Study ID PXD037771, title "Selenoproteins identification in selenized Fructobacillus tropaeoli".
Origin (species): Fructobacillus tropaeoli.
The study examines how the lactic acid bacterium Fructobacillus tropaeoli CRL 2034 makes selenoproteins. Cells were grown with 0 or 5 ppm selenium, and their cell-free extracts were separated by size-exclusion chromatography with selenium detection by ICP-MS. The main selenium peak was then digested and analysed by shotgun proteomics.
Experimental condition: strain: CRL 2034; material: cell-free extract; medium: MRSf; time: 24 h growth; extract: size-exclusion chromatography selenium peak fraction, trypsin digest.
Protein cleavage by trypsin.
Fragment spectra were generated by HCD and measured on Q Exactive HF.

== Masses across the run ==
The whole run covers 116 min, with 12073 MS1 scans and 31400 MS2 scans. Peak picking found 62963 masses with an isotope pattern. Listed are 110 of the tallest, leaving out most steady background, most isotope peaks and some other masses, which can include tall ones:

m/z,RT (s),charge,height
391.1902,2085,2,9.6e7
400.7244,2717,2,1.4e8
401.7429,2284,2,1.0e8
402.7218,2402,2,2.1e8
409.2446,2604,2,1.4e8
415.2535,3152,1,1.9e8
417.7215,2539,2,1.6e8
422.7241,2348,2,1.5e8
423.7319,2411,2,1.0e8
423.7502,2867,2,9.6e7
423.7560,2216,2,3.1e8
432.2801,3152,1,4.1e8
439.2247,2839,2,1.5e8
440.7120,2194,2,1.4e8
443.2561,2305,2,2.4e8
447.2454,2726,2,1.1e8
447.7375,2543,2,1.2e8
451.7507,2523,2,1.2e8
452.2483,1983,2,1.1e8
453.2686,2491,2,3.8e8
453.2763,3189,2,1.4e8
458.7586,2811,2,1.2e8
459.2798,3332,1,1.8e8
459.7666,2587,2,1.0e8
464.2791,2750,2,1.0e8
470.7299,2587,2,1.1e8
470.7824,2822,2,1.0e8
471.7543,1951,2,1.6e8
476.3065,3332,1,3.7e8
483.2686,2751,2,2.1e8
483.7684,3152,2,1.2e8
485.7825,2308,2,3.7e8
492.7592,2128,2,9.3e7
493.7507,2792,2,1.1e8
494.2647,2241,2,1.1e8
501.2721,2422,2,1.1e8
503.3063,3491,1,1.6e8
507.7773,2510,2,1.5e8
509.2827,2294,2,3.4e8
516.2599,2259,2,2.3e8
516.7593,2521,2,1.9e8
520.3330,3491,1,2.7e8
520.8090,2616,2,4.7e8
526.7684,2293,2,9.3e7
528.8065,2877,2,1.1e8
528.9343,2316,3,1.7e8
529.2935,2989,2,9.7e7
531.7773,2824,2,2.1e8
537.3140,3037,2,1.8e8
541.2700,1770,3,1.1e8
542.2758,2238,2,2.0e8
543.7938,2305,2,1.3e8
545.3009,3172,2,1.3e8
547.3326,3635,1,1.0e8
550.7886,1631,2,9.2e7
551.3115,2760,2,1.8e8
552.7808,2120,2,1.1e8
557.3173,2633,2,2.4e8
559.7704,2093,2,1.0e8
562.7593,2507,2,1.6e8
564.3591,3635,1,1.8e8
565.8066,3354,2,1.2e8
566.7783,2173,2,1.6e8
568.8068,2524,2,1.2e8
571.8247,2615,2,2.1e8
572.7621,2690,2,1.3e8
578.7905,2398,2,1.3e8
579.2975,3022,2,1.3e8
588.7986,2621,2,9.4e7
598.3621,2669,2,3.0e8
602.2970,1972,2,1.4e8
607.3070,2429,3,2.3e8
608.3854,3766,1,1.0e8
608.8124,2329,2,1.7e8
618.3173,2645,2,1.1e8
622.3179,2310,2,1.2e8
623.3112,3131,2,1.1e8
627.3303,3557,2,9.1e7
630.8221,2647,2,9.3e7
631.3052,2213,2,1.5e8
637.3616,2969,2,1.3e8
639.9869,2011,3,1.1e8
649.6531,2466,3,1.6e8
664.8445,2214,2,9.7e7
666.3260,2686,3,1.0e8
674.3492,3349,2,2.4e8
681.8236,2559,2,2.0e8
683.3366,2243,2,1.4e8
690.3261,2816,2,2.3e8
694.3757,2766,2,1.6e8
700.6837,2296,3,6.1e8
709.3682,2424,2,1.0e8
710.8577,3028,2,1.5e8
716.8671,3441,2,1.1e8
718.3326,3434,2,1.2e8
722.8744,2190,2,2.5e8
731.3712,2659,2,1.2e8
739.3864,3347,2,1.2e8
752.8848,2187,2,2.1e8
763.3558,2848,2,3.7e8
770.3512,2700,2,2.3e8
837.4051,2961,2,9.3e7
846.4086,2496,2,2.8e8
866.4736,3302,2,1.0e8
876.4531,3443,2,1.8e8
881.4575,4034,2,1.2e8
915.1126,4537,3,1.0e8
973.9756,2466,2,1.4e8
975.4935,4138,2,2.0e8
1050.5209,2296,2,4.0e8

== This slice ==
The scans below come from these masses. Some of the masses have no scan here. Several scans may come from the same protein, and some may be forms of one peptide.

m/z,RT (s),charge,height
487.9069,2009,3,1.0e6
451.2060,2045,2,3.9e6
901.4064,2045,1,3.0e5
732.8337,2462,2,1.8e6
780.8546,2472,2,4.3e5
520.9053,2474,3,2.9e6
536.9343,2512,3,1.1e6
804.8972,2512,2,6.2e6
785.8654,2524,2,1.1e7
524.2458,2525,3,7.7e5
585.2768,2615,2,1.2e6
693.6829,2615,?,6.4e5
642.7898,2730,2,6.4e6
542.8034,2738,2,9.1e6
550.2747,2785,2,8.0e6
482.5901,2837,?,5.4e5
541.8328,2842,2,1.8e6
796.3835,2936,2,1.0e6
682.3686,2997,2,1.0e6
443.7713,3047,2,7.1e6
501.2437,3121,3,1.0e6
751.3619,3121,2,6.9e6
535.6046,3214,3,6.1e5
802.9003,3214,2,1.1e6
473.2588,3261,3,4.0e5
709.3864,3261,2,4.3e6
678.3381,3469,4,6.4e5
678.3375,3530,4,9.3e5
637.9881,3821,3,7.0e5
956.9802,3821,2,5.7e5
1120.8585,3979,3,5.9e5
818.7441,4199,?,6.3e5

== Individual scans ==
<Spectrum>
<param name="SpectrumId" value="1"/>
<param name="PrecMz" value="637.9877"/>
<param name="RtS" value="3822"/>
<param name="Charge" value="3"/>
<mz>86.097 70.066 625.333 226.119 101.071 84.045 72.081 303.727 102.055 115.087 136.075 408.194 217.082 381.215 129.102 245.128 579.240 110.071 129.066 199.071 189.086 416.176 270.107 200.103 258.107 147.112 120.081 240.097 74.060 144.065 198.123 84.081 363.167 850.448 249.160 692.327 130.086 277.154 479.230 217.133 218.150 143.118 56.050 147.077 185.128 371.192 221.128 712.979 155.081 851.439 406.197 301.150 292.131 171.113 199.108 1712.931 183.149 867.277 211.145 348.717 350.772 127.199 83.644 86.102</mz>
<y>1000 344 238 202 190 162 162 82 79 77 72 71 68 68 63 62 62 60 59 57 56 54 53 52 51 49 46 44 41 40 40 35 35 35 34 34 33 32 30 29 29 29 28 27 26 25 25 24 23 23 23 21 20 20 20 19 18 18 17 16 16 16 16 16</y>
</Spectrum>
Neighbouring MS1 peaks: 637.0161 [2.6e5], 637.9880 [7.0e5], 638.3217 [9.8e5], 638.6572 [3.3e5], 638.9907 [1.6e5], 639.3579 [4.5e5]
Match: DTAQYIEQLPQPFYAK
Confidence in the match: 0.99
Assignments: y1 = 147.112, y1^2 = 74.060, y2 = 218.150, y3 = 381.215, y5 = 625.333, y7 = 850.448, b2 = 217.082, b4 = 416.176, b5 = 579.240, b6 = 692.327, y1-H2O = 129.102, y1-NH3 = 130.086, b2-H2O = 199.071, b3-H2O = 270.107, a2 = 189.086, int(LP-CO) = 183.149, int(PQ-CO) = 198.123, int(AQ) = 200.103, int(LP) = 211.145, int(PF-CO) = 217.133, int(PQ) = 226.119, int(EQ-H2O) = 240.097, int(PF) = 245.128, int(YI-CO) = 249.160, int(EQ) = 258.107, int(YI) = 277.154, int(QY) = 292.131, int(TAQ) = 301.150, int(AQY) = 363.167, int(IEQ) = 371.192, int(YIE) = 406.197, int(PFY) = 408.194, int(PFYA) = 479.230, imm P = 70.066, imm E-H2O = 84.045, imm K-NH3 = 84.081, imm L/I = 86.097, imm Q = 101.071, imm E = 102.055, imm F = 120.081, imm Y = 136.075

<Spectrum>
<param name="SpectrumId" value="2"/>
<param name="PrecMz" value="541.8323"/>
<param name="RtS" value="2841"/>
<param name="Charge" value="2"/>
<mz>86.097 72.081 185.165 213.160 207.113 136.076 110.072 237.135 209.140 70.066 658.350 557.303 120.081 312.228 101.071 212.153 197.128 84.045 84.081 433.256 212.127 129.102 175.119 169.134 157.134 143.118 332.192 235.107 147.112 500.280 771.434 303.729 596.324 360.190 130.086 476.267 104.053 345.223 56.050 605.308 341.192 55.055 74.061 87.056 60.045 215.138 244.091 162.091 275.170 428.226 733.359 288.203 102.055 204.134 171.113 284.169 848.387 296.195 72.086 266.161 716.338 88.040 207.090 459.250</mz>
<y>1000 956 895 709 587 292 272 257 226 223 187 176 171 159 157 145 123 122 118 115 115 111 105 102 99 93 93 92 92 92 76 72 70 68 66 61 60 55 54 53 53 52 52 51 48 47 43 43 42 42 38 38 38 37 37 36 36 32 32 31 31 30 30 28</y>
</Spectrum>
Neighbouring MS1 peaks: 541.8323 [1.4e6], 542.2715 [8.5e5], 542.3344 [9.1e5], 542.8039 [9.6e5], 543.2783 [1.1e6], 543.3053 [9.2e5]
Match: VIVLTGPAGAGK
Confidence in the match: 0.99
Assignments: y1 = 147.112, y2 = 204.134, y3 = 275.170, y4 = 332.192, y6 = 500.280, y7 = 557.303, y8 = 658.350, y9 = 771.434, b2 = 213.160, b3 = 312.228, y1-H2O = 129.102, y1-NH3 = 130.086, a2 = 185.165, int(LT-H2O) = 197.128, int(LT) = 215.138, imm P = 70.066, imm V = 72.081, imm T = 74.061, imm K-NH3 = 84.081, imm L/I = 86.097

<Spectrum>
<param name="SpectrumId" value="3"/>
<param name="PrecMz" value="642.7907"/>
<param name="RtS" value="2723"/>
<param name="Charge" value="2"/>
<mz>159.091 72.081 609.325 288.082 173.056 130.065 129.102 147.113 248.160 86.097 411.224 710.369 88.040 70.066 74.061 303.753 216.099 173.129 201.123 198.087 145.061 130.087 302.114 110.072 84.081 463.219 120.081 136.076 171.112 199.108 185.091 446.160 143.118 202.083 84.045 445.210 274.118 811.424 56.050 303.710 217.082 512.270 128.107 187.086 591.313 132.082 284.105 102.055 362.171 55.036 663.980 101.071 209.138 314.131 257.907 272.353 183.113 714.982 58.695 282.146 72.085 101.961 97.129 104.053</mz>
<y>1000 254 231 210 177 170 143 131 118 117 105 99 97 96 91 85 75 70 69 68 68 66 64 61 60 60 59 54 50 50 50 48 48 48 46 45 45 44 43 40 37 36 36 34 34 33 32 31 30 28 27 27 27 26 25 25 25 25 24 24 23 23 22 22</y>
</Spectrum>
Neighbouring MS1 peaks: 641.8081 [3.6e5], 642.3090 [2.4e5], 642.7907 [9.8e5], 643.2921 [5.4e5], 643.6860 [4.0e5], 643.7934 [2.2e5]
Match: DGDWTTPTYTK
Confidence in the match: 0.99
Assignments: y1 = 147.113, y2 = 248.160, y3 = 411.224, y4 = 512.270, y5 = 609.325, y6 = 710.369, y7 = 811.424, b2 = 173.056, b3 = 288.082, y1-H2O = 129.102, y1-NH3 = 130.087, y5-H2O = 591.313, a1 = 88.040, a2 = 145.061, int(TP-CO) = 171.112, int(TP) = 199.108, int(DW-CO) = 274.118, int(DW) = 302.114, int(PTY) = 362.171, int(TPTY) = 463.219, imm P = 70.066, imm T = 74.061, imm K-NH3 = 84.081, imm Y = 136.076, imm W = 159.091

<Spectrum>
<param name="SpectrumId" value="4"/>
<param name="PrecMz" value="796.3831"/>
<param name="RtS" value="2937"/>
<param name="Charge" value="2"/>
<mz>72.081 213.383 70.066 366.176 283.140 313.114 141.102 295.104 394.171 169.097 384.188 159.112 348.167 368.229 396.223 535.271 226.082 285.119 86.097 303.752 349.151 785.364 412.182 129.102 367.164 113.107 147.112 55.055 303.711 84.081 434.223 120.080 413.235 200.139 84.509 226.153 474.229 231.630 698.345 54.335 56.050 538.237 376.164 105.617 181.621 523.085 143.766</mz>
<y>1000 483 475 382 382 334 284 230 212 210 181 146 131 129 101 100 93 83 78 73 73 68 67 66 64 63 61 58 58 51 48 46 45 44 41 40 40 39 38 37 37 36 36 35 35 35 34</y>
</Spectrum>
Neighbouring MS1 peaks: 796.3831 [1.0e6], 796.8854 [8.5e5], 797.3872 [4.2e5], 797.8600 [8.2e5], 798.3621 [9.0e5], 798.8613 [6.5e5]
Match: [-17.0265]-QNSVPANISYTGTEK
Confidence in the match: 0.99
Assignments: y1 = 147.112, y4 = 434.223, y5 = 535.271, y7 = 785.364, b2 = 226.082, b3 = 313.114, b4 = 412.182, y1-H2O = 129.102, b3-H2O = 295.104, b4-H2O = 394.171, a3 = 285.119, a4 = 384.188, int(PA-CO) = 141.102, int(PA) = 169.097, int(PAN) = 283.140, int(PANI) = 396.223, imm P = 70.066, imm V = 72.081, imm K-NH3 = 84.081, imm L/I = 86.097

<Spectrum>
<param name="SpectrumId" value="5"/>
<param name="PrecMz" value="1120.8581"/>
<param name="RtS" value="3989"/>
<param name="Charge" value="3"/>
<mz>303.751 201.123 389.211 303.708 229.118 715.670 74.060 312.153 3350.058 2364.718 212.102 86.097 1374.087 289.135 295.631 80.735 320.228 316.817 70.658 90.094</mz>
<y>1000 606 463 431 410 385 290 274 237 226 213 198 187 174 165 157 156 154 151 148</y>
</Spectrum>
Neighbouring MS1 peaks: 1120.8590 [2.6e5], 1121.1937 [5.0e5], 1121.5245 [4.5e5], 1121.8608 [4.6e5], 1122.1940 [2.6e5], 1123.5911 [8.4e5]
Match: EVTPNLNAFYHDQNTLSFDNFYNQVGQGK
Confidence in the match: 0.60
Assignments: y1^2 = 74.060, y4 = 389.211, b2 = 229.118, b3-H2O = 312.153, a2 = 201.123, imm L/I = 86.097

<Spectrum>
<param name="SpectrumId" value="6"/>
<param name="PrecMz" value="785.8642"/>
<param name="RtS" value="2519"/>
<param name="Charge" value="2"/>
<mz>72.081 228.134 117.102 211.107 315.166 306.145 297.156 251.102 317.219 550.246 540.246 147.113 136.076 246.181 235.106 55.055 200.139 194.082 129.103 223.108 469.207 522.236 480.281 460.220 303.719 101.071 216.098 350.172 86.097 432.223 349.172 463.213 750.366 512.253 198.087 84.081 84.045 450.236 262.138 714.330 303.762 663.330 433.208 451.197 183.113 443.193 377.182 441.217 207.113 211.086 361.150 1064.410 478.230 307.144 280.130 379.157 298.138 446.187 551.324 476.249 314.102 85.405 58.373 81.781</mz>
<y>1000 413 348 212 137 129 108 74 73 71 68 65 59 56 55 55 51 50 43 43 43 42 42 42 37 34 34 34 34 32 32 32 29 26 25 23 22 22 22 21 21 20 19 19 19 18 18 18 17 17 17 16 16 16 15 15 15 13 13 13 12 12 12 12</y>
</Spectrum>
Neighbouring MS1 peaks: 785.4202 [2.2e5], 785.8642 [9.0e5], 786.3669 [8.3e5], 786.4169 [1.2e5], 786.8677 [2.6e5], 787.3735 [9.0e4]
Match: VQSYVDESLSNSDK
Confidence in the match: 0.99
Assignments: y1 = 147.113, y2 = 262.138, y3 = 349.172, y4 = 463.213, y5 = 550.246, y6 = 663.330, y7 = 750.366, b2 = 228.134, b3 = 315.166, b4 = 478.230, y1-H2O = 129.103, y4-NH3 = 446.187, b2-NH3 = 211.107, b3-H2O = 297.156, b3-NH3 = 298.138, b4-H2O = 460.220, a2 = 200.139, a4 = 450.236, int(QS-H2O) = 198.087, int(QS) = 216.098, int(SY-CO) = 223.108, int(SY) = 251.102, int(SYV) = 350.172, imm V = 72.081, imm E-H2O = 84.045, imm K-NH3 = 84.081, imm L/I = 86.097, imm Q = 101.071, imm Y = 136.076

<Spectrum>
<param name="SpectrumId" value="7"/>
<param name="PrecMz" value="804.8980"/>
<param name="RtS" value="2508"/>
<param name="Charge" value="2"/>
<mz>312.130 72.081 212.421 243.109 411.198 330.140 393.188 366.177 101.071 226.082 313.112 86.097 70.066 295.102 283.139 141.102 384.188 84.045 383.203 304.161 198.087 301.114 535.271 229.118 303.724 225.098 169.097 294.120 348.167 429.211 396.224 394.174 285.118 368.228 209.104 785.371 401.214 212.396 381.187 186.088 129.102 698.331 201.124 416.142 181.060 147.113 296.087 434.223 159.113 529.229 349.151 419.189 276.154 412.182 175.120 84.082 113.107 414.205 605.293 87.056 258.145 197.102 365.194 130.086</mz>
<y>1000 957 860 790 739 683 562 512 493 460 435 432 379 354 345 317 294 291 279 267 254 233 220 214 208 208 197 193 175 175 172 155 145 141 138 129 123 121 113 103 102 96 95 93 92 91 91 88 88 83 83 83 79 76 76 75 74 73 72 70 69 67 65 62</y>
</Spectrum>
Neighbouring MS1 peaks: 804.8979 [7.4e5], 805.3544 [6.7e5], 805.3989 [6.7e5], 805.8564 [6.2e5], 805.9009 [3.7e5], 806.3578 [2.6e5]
Relative to scan 4, the neutral mass is about 17.03 Da heavier. Shared peaks include scan 4's y1, y4, y5 and y7. Moved by the same mass: that scan's b2 to 243.109, b3 to 330.140, b4 to 429.211.
Match: QNSVPANISYTGTEK
Confidence in the match: 0.99
Assignments: y1 = 147.113, y2 = 276.154, y4 = 434.223, y5 = 535.271, y6 = 698.331, y7 = 785.371, y7^2 = 393.188, b2 = 243.109, b3 = 330.140, b4 = 429.211, y1-H2O = 129.102, y1-NH3 = 130.086, y2-H2O = 258.145, b2-H2O = 225.098, b2-NH3 = 226.082, b3-H2O = 312.130, b3-NH3 = 313.112, b4-H2O = 411.198, b4-NH3 = 412.182, a1 = 101.071, a4 = 401.214, int(PA-CO) = 141.102, int(PA) = 169.097, int(AN) = 186.088, int(IS) = 201.124, int(PAN) = 283.139, int(PANI) = 396.224, imm P = 70.066, imm V = 72.081, imm E-H2O = 84.045, imm K-NH3 = 84.082, imm L/I = 86.097, imm N = 87.056

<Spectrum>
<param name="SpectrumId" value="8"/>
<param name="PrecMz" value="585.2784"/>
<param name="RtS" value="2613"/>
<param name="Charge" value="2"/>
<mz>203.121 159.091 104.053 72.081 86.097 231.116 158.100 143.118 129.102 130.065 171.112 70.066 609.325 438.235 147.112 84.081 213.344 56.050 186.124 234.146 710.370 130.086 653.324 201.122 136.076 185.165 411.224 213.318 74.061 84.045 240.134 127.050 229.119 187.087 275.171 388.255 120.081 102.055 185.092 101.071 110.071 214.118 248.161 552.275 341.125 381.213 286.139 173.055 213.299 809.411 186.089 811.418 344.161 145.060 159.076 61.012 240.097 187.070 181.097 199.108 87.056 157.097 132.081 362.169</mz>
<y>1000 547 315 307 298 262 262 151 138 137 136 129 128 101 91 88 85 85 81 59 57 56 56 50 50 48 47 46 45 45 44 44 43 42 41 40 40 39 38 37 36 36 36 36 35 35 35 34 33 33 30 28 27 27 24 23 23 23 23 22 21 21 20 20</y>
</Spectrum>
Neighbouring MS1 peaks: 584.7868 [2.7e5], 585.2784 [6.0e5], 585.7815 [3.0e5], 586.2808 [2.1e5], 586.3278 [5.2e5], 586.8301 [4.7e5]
Compared with scan 3, this peptide measures about 115.02 Da lighter. Recurring here: that scan's y1, y2, y3, y5, y6 and y7. Moved by the same mass: that scan's b3 to 173.055 (b2 here).
Match: GDWTTPTYTK
Confidence in the match: 0.95
Assignments: y1 = 147.112, y2 = 248.161, y3 = 411.224, y5 = 609.325, y6 = 710.370, y7 = 811.418, b2 = 173.055, y1-H2O = 129.102, y1-NH3 = 130.086, b3-H2O = 341.125, a2 = 145.060, int(PTY-H2O) = 344.161, int(PTY) = 362.169, imm P = 70.066, imm T = 74.061, imm K-NH3 = 84.081, imm Y = 136.076, imm W = 159.091

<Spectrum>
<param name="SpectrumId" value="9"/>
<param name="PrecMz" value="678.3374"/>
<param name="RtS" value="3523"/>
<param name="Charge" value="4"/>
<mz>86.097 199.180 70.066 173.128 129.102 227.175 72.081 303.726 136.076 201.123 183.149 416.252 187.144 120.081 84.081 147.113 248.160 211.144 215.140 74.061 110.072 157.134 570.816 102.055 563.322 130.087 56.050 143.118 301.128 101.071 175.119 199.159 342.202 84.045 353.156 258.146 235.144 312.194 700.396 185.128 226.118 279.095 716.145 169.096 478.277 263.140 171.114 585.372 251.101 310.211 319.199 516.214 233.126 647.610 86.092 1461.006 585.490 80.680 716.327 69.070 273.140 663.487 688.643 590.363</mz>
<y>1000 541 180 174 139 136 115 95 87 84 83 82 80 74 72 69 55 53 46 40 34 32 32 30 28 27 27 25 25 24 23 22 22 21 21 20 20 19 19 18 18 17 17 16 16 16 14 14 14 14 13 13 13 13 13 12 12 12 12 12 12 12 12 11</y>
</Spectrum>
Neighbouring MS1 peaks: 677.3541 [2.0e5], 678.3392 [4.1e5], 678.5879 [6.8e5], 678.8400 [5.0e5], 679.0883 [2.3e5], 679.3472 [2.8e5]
Match: LITVTNHYPYELDKEDTDFPATK
Confidence in the match: 0.90
Assignments: y1 = 147.113, y1^2 = 74.061, y2 = 248.160, y3 = 319.199, y4 = 416.252, y5 = 563.322, b2 = 227.175, y1-H2O = 129.102, y1-NH3 = 130.087, b3-H2O = 310.211, a2 = 199.180, int(TV-CO) = 173.128, int(IT-CO) = 187.144, int(TV) = 201.123, int(IT) = 215.140, int(KE) = 258.146, int(HY) = 301.128, int(TNH) = 353.156, imm P = 70.066, imm V = 72.081, imm E-H2O = 84.045, imm K-NH3 = 84.081, imm L/I = 86.097, imm E = 102.055, imm H = 110.072, imm F = 120.081, imm Y = 136.076

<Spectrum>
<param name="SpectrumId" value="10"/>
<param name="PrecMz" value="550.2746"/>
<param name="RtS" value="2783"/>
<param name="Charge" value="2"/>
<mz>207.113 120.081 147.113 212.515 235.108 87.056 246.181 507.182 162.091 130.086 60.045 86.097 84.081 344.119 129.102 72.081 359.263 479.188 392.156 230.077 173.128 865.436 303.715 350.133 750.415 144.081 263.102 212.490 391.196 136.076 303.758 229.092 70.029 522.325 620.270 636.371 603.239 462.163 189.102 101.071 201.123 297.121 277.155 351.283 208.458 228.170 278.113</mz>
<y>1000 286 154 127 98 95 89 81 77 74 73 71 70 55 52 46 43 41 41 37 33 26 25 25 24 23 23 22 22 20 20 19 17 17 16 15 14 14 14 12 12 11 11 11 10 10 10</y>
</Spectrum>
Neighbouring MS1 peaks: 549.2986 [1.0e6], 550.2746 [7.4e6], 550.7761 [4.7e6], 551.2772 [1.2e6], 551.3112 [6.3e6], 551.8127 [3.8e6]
Match: SFDNNYIVK
Confidence in the match: 0.99
Assignments: y1 = 147.113, y2 = 246.181, y3 = 359.263, y4 = 522.325, y5 = 636.371, y6 = 750.415, y7 = 865.436, b2 = 235.108, b3 = 350.133, y1-H2O = 129.102, y1-NH3 = 130.086, y2-H2O = 228.170, a1 = 60.045, a2 = 207.113, int(NN) = 229.092, int(DN) = 230.077, int(FD) = 263.102, int(YI) = 277.155, int(NY) = 278.113, int(DNN) = 344.119, int(NYI) = 391.196, int(NNY) = 392.156, int(DNNY) = 507.182, imm V = 72.081, imm K-NH3 = 84.081, imm L/I = 86.097, imm N = 87.056, imm F = 120.081, imm Y = 136.076

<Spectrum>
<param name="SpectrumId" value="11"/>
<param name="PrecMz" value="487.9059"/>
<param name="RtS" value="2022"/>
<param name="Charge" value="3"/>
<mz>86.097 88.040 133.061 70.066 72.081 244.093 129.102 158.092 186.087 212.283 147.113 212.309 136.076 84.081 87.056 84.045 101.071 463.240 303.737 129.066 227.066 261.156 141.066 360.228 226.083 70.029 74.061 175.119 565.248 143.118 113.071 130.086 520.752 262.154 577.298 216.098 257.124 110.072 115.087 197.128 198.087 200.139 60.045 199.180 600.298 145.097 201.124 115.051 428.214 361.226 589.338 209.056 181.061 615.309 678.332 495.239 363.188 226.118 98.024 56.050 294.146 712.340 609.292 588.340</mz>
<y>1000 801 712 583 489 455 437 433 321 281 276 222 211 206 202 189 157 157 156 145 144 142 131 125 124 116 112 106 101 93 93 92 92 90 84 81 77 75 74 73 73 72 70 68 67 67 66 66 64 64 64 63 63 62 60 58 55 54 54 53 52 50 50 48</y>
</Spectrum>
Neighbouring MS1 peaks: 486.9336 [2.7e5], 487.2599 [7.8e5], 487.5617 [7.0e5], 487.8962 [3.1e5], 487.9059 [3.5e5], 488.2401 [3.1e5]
Match: not identified

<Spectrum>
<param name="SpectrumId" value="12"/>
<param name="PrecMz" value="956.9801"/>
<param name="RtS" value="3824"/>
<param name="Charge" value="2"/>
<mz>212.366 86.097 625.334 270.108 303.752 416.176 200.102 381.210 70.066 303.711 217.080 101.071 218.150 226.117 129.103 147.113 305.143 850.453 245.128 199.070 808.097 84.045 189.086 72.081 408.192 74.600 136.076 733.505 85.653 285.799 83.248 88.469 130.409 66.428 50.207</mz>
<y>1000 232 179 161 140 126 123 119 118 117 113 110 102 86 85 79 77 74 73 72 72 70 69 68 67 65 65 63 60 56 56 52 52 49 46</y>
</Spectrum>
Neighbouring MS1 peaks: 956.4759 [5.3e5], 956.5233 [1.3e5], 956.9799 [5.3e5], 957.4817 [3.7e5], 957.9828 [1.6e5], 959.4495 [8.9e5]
Match: DTAQYIEQLPQPFYAK as its M+1 isotope
Confidence in the match: 0.90
Assignments: y1 = 147.113, y2 = 218.150, y3 = 381.210, y5 = 625.334, y7 = 850.453, b2 = 217.080, b4 = 416.176, y1-H2O = 129.103, b2-H2O = 199.070, b3-H2O = 270.108, a2 = 189.086, int(PFY) = 408.192, imm P = 70.066, imm E-H2O = 84.045, imm L/I = 86.097, imm Q = 101.071, imm Y = 136.076

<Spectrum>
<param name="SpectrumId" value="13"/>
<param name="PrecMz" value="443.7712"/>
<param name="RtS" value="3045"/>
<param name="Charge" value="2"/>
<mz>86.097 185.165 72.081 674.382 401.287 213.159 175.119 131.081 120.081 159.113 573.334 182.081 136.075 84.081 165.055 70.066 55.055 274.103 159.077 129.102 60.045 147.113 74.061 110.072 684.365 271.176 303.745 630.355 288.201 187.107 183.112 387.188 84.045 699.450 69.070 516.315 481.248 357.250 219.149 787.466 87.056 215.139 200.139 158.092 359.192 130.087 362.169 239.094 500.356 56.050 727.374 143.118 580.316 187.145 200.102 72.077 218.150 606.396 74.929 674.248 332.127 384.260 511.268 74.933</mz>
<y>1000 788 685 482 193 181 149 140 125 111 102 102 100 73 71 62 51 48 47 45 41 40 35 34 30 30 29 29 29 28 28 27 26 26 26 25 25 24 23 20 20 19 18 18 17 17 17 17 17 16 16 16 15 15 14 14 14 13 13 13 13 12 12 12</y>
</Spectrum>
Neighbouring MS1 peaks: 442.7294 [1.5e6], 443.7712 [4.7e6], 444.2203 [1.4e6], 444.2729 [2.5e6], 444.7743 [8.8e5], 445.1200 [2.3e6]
Match: VITGDLLR
Confidence in the match: 0.99
Assignments: y1 = 175.119, y2 = 288.201, y3 = 401.287, y4 = 516.315, y5 = 573.334, y6 = 674.382, y7 = 787.466, b2 = 213.159, y1-NH3 = 158.092, y2-NH3 = 271.176, y3-NH3 = 384.260, a2 = 185.165, int(TG-CO) = 131.081, int(TG) = 159.077, int(IT-CO) = 187.145, int(IT) = 215.139, int(TGD) = 274.103, int(ITGD) = 387.188, imm V = 72.081, imm T = 74.061, imm L/I = 86.097

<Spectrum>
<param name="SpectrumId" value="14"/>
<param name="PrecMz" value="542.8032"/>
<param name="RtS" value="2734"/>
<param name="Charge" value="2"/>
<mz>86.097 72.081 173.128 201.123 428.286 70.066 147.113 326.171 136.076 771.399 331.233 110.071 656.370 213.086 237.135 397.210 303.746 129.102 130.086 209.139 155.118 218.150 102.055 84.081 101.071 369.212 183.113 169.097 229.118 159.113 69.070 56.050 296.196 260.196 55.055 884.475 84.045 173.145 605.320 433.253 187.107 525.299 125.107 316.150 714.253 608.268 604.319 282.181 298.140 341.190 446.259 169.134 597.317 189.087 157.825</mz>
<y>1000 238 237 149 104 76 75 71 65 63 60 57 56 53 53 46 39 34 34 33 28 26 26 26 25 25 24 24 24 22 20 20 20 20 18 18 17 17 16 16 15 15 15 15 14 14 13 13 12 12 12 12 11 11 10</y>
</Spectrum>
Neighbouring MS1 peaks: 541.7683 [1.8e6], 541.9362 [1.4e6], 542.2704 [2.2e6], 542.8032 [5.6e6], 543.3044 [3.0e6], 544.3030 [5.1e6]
Match: LSIDNNPALK
Confidence in the match: 0.99
Assignments: y1 = 147.113, y2 = 260.196, y3 = 331.233, y4 = 428.286, y6 = 656.370, y7 = 771.399, y8 = 884.475, b2 = 201.123, y1-H2O = 129.102, y1-NH3 = 130.086, y5-NH3 = 525.299, b2-H2O = 183.113, b3-H2O = 296.196, a2 = 173.128, int(PA) = 169.097, int(ID) = 229.118, int(PAL) = 282.181, int(SID-H2O) = 298.140, int(SID) = 316.150, imm P = 70.066, imm K-NH3 = 84.081, imm L/I = 86.097

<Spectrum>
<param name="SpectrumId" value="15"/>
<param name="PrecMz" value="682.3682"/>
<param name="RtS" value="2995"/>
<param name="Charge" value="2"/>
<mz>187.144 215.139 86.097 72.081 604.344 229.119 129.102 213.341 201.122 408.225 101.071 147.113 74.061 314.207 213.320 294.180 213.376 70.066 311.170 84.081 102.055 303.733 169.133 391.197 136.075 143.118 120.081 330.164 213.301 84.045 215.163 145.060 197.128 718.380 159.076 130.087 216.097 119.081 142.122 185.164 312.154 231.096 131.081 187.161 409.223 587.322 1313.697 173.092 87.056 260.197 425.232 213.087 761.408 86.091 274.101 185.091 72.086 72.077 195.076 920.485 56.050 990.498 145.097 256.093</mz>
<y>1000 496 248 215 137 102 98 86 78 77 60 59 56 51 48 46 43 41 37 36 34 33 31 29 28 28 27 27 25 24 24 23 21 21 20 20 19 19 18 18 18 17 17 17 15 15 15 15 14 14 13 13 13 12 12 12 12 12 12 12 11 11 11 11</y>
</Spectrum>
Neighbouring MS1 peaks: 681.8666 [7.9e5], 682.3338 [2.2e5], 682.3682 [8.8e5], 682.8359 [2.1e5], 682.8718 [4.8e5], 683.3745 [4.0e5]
Match: TIVETTNPVNFK as its M+1 isotope
Confidence in the match: 0.99
Assignments: y1 = 147.113, y2 = 294.180, y3 = 408.225, y5 = 604.344, y6 = 718.380, y8 = 920.485, b2 = 215.139, b3 = 314.207, y1-H2O = 129.102, y1-NH3 = 130.087, y3-NH3 = 391.197, y5-NH3 = 587.322, b2-H2O = 197.128, a1 = 74.061, a2 = 187.144, int(VE-CO) = 201.122, int(ET-H2O) = 213.087, int(TN) = 216.097, int(VE) = 229.119, int(ET) = 231.096, int(NPV) = 311.170, int(VET-H2O) = 312.154, int(VET) = 330.164, imm P = 70.066, imm V = 72.081, imm E-H2O = 84.045, imm K-NH3 = 84.081, imm L/I = 86.097, imm N = 87.056, imm E = 102.055, imm F = 120.081

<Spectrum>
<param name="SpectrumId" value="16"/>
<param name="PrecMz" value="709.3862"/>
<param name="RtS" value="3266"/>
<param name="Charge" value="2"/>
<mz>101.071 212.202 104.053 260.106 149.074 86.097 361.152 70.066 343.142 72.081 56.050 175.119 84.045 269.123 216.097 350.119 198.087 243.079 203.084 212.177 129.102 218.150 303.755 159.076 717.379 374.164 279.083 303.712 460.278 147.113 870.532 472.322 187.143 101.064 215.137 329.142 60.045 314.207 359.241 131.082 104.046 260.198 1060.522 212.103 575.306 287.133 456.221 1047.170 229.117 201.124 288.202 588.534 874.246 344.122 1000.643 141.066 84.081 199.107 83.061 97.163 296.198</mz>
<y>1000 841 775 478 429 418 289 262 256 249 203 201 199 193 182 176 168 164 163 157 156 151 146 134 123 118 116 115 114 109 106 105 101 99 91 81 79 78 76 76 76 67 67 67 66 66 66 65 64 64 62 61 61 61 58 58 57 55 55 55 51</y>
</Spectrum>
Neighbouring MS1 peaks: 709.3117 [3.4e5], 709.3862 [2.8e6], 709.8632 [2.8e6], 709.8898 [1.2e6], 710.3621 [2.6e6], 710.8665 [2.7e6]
Match: ASQSSSPTSILALR
Confidence in the match: 0.99
Assignments: y1 = 175.119, y2 = 288.202, y3 = 359.241, y4 = 472.322, y8 = 870.532, b2 = 159.076, b3 = 287.133, b4 = 374.164, b2-H2O = 141.066, b3-H2O = 269.123, a2 = 131.082, imm S = 60.045, imm P = 70.066, imm Q-NH3 = 84.045, imm L/I = 86.097, imm Q = 101.071

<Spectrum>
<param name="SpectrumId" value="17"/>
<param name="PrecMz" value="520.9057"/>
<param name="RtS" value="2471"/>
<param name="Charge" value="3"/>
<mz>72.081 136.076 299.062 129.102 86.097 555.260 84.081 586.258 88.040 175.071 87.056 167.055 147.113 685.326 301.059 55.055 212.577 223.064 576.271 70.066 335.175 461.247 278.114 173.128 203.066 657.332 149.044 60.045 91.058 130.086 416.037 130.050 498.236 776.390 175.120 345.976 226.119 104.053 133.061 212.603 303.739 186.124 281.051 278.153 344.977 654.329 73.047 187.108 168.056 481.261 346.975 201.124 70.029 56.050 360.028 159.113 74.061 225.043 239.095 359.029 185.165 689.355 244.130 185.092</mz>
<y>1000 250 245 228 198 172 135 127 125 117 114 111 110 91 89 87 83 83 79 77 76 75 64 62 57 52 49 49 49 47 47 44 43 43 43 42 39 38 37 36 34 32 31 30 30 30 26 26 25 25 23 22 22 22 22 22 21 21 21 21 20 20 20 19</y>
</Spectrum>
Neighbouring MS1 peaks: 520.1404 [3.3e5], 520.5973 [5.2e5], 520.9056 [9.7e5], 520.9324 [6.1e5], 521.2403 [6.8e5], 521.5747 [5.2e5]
Match: DSDKPSYNVGYGMK
Confidence in the match: 0.99
Assignments: y1 = 147.113, y1^2 = 74.061, y2 = 278.153, y3 = 335.175, y4 = 498.236, y5 = 555.260, y6 = 654.329, b2 = 203.066, y1-H2O = 129.102, y1-NH3 = 130.086, a1 = 88.040, a2 = 175.071, int(PS) = 185.092, int(DK) = 244.130, int(YN) = 278.114, imm S = 60.045, imm P = 70.066, imm V = 72.081, imm K-NH3 = 84.081, imm N = 87.056, imm M = 104.053, imm Y = 136.076

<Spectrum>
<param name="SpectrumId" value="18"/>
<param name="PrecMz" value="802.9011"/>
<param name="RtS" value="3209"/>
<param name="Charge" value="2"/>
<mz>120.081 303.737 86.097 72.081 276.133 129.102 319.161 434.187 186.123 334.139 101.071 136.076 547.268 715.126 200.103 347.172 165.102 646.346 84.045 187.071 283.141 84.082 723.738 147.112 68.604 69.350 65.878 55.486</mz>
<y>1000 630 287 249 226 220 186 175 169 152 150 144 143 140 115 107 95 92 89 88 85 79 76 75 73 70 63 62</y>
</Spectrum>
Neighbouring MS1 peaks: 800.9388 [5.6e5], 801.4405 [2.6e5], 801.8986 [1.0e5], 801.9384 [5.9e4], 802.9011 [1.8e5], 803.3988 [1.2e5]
Match: DAFQAAQVQVIDGKD
Confidence in the match: 0.90
Assignments: y3 = 319.161, y4 = 434.187, y5 = 547.268, b2 = 187.071, b3 = 334.139, int(GK) = 186.123, int(QA) = 200.103, int(FQ) = 276.133, int(AFQ) = 347.172, imm V = 72.081, imm Q-NH3 = 84.045, imm K-NH3 = 84.082, imm L/I = 86.097, imm Q = 101.071, imm F = 120.081

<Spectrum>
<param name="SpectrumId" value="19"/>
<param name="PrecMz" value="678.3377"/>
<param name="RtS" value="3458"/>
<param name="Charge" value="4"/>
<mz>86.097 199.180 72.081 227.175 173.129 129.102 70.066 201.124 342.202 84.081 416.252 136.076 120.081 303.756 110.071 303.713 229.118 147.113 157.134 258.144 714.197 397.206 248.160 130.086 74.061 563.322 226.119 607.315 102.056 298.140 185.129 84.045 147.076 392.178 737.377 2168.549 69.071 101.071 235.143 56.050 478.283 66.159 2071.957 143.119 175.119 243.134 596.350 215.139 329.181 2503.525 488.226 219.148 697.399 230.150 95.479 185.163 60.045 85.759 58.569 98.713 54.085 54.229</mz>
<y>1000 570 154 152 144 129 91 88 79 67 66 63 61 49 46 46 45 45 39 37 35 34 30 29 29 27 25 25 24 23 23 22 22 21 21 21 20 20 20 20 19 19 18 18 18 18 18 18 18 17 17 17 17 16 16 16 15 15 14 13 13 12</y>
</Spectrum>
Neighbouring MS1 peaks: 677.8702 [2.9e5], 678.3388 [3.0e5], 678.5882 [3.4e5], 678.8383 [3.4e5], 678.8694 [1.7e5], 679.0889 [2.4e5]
Same precursor as scan 9. Recurring here: scan 9's b2, y1, y1^2, y2, y4 and y5.
Match: LITVTNHYPYELDKEDTDFPATK
Confidence in the match: 0.60
Assignments: y1 = 147.113, y1^2 = 74.061, y2 = 248.160, y4 = 416.252, y5 = 563.322, b2 = 227.175, y1-H2O = 129.102, y1-NH3 = 130.086, y2-H2O = 230.150, a2 = 199.180, int(TV-CO) = 173.129, int(TV) = 201.124, int(IT) = 215.139, int(LD) = 229.118, int(EL) = 243.134, int(KE) = 258.144, imm P = 70.066, imm V = 72.081, imm E-H2O = 84.045, imm K-NH3 = 84.081, imm L/I = 86.097, imm E = 102.056, imm H = 110.071, imm F = 120.081, imm Y = 136.076

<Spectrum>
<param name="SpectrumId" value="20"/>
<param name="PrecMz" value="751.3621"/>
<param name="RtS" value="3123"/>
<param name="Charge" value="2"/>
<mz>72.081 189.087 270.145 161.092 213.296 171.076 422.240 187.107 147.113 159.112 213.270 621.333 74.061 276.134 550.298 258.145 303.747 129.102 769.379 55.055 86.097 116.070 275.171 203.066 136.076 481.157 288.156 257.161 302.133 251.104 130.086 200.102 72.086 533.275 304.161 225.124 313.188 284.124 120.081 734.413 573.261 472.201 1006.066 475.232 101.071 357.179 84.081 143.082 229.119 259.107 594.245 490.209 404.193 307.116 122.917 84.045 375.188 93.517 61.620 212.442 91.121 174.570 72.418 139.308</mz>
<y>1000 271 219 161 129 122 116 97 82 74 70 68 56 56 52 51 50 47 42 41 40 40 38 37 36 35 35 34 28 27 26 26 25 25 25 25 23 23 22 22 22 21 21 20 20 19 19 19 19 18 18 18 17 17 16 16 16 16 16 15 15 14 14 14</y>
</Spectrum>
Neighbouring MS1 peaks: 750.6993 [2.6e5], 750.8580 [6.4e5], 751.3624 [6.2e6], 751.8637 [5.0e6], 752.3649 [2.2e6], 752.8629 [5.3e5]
Match: TSVSDYDLAQFQK
Confidence in the match: 0.99
Assignments: y1 = 147.113, y2 = 275.171, y3 = 422.240, y4 = 550.298, y5 = 621.333, y6 = 734.413, b2 = 189.087, b3 = 288.156, b4 = 375.188, b5 = 490.209, y1-H2O = 129.102, y1-NH3 = 130.086, y2-H2O = 257.161, y2-NH3 = 258.145, y4-NH3 = 533.275, b2-H2O = 171.076, b3-H2O = 270.145, b4-H2O = 357.179, b5-H2O = 472.201, a1 = 74.061, a2 = 161.092, int(SV-CO) = 159.112, int(SV) = 187.107, int(AQ) = 200.102, int(SD) = 203.066, int(DL) = 229.119, int(QF) = 276.134, int(VSD-H2O) = 284.124, int(VSD) = 302.133, int(LAQ) = 313.188, int(QFQ) = 404.193, int(AQFQ) = 475.232, int(SDYD) = 481.157, imm V = 72.081, imm Q-NH3 = 84.045, imm K-NH3 = 84.081, imm L/I = 86.097, imm Q = 101.071, imm F = 120.081, imm Y = 136.076

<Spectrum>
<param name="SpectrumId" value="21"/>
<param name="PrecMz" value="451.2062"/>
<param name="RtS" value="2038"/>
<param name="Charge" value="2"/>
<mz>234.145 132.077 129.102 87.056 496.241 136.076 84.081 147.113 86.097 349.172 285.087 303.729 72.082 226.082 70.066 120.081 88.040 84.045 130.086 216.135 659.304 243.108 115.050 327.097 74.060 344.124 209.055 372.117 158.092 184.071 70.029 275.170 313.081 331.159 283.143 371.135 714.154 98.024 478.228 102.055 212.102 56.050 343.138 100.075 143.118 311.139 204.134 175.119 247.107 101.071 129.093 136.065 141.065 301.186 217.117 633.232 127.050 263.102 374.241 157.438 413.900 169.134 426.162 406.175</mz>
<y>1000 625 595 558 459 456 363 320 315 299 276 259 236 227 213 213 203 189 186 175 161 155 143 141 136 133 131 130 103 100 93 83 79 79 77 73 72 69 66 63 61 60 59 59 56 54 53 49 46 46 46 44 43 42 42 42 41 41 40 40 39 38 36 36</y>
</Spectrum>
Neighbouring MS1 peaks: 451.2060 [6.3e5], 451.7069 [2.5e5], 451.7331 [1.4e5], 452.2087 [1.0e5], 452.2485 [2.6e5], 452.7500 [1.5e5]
Match: NQYFDSK
Confidence in the match: 0.99
Assignments: y1 = 147.113, y2 = 234.145, y3 = 349.172, y4 = 496.241, y5 = 659.304, b2 = 243.108, b3 = 406.175, y1-H2O = 129.102, y1-NH3 = 130.086, y2-H2O = 216.135, y2-NH3 = 217.117, y3-H2O = 331.159, y4-H2O = 478.228, b2-NH3 = 226.082, a1 = 87.056, int(FD) = 263.102, int(YF-CO) = 283.143, int(YF) = 311.139, imm Q-NH3 = 84.045, imm K-NH3 = 84.081, imm D = 88.040, imm Q = 101.071, imm F = 120.081, imm Y = 136.076

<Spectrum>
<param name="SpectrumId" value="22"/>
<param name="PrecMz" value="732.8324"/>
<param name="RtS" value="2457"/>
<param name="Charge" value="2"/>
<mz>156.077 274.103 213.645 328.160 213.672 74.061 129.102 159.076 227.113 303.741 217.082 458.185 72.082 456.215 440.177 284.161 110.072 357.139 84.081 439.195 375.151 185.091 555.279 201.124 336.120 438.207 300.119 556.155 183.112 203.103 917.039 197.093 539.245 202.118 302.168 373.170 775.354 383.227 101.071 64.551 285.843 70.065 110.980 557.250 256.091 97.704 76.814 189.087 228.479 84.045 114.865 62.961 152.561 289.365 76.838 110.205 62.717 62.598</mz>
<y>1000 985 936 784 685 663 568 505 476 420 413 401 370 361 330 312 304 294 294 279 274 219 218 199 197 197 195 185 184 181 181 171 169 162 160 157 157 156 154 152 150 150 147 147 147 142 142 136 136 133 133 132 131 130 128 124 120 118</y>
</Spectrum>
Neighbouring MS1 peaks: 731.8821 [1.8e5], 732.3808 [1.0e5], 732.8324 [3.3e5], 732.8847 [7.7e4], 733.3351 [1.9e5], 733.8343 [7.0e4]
Match: TGDTTVDGYVQTAH
Confidence in the match: 0.99
Assignments: y1 = 156.077, y2 = 227.113, y3 = 328.160, y4 = 456.215, y5 = 555.279, b2 = 159.076, b3 = 274.103, b4 = 375.151, y4-H2O = 438.207, y4-NH3 = 439.195, b3-H2O = 256.091, b4-H2O = 357.139, b5-H2O = 458.185, b6-H2O = 557.250, a1 = 74.061, int(TV-H2O) = 183.112, int(TT-H2O) = 185.091, int(DT-CO) = 189.087, int(TV) = 201.124, int(TT) = 203.103, int(DT) = 217.082, int(TTV-H2O) = 284.161, int(TTV) = 302.168, int(DGY) = 336.120, int(TVDG) = 373.170, imm V = 72.082, imm Q-NH3 = 84.045, imm Q = 101.071, imm H = 110.072

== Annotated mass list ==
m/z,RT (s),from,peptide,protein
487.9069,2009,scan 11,not assigned,-
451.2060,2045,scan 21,NQYFDSK,AlkP superfamily (MdoB) (A0ABN9YX52)
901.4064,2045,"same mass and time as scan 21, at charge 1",NQYFDSK,AlkP superfamily (MdoB) (A0ABN9YX52)
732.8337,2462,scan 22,TGDTTVDGYVQTAH,AlkP superfamily (MdoB) (A0ABN9YX52)
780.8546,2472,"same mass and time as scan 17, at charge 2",DSDKPSYNVGYGMK,AlkP superfamily (MdoB) (A0ABN9YX52)
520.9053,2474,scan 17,DSDKPSYNVGYGMK,AlkP superfamily (MdoB) (A0ABN9YX52)
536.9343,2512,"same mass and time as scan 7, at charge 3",QNSVPANISYTGTEK,AlkP superfamily (MdoB) (A0ABN9YX52)
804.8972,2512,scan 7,QNSVPANISYTGTEK,AlkP superfamily (MdoB) (A0ABN9YX52)
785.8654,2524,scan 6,VQSYVDESLSNSDK,AlkP superfamily (MdoB) (A0ABN9YX52)
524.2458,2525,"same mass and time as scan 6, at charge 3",VQSYVDESLSNSDK,AlkP superfamily (MdoB) (A0ABN9YX52)
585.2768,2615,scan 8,GDWTTPTYTK,AlkP superfamily (MdoB) (A0ABN9YX52)
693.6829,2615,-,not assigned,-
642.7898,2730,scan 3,DGDWTTPTYTK,AlkP superfamily (MdoB) (A0ABN9YX52)
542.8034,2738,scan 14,LSIDNNPALK,AlkP superfamily (MdoB) (A0ABN9YX52)
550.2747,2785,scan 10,SFDNNYIVK,AlkP superfamily (MdoB) (A0ABN9YX52)
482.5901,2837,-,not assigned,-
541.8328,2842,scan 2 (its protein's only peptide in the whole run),VIVLTGPAGAGK,gmk2 (rests on one peptide)
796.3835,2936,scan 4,[-17.0265]-QNSVPANISYTGTEK,AlkP superfamily (MdoB) (A0ABN9YX52)
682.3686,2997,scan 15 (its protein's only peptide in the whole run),TIVETTNPVNFK as its M+1 isotope,Dinucleotide-binding protein (A0A3F3HAL6) (rests on one peptide)
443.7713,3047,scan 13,VITGDLLR,AlkP superfamily (MdoB) (A0ABN9YX52)
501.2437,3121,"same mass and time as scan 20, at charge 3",TSVSDYDLAQFQK,AlkP superfamily (MdoB) (A0ABN9YX52)
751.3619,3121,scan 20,TSVSDYDLAQFQK,AlkP superfamily (MdoB) (A0ABN9YX52)
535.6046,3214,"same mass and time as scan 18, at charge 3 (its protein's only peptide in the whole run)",DAFQAAQVQVIDGKD,CspA family (CspC) (A0ABM9MS70) (rests on one peptide)
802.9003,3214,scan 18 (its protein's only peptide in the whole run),DAFQAAQVQVIDGKD,CspA family (CspC) (A0ABM9MS70) (rests on one peptide)
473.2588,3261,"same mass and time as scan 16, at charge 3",ASQSSSPTSILALR,AlkP superfamily (MdoB) (A0ABN9YX52)
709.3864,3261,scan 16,ASQSSSPTSILALR,AlkP superfamily (MdoB) (A0ABN9YX52)
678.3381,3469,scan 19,LITVTNHYPYELDKEDTDFPATK (uncertain),"AlkP superfamily (MdoB) (A0ABN9YX52), if the peptide is right"
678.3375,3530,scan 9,LITVTNHYPYELDKEDTDFPATK,AlkP superfamily (MdoB) (A0ABN9YX52)
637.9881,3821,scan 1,DTAQYIEQLPQPFYAK,AlkP superfamily (MdoB) (A0ABN9YX52)
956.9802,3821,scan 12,DTAQYIEQLPQPFYAK as its M+1 isotope,AlkP superfamily (MdoB) (A0ABN9YX52)
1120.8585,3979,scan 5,EVTPNLNAFYHDQNTLSFDNFYNQVGQGK (uncertain),"AlkP superfamily (MdoB) (A0ABN9YX52), if the peptide is right"
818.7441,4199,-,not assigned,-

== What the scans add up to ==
- Scans 1, 3, 4, 6, 7, 8, 9, 10, 12, 13, 14, 16, 17, 20, 21 and 22: 14 peptides of AlkP superfamily (MdoB) (R53137_KAKDMLNK_01349, A0ABN9YX52). These scans cover residues 203-211, 250-264, 394-407, 414-466, 514-526, 585-595, 598-604, 609-618, 624-645 and 674-687 of its 704 residues. Scans 5 and 19 may belong here too.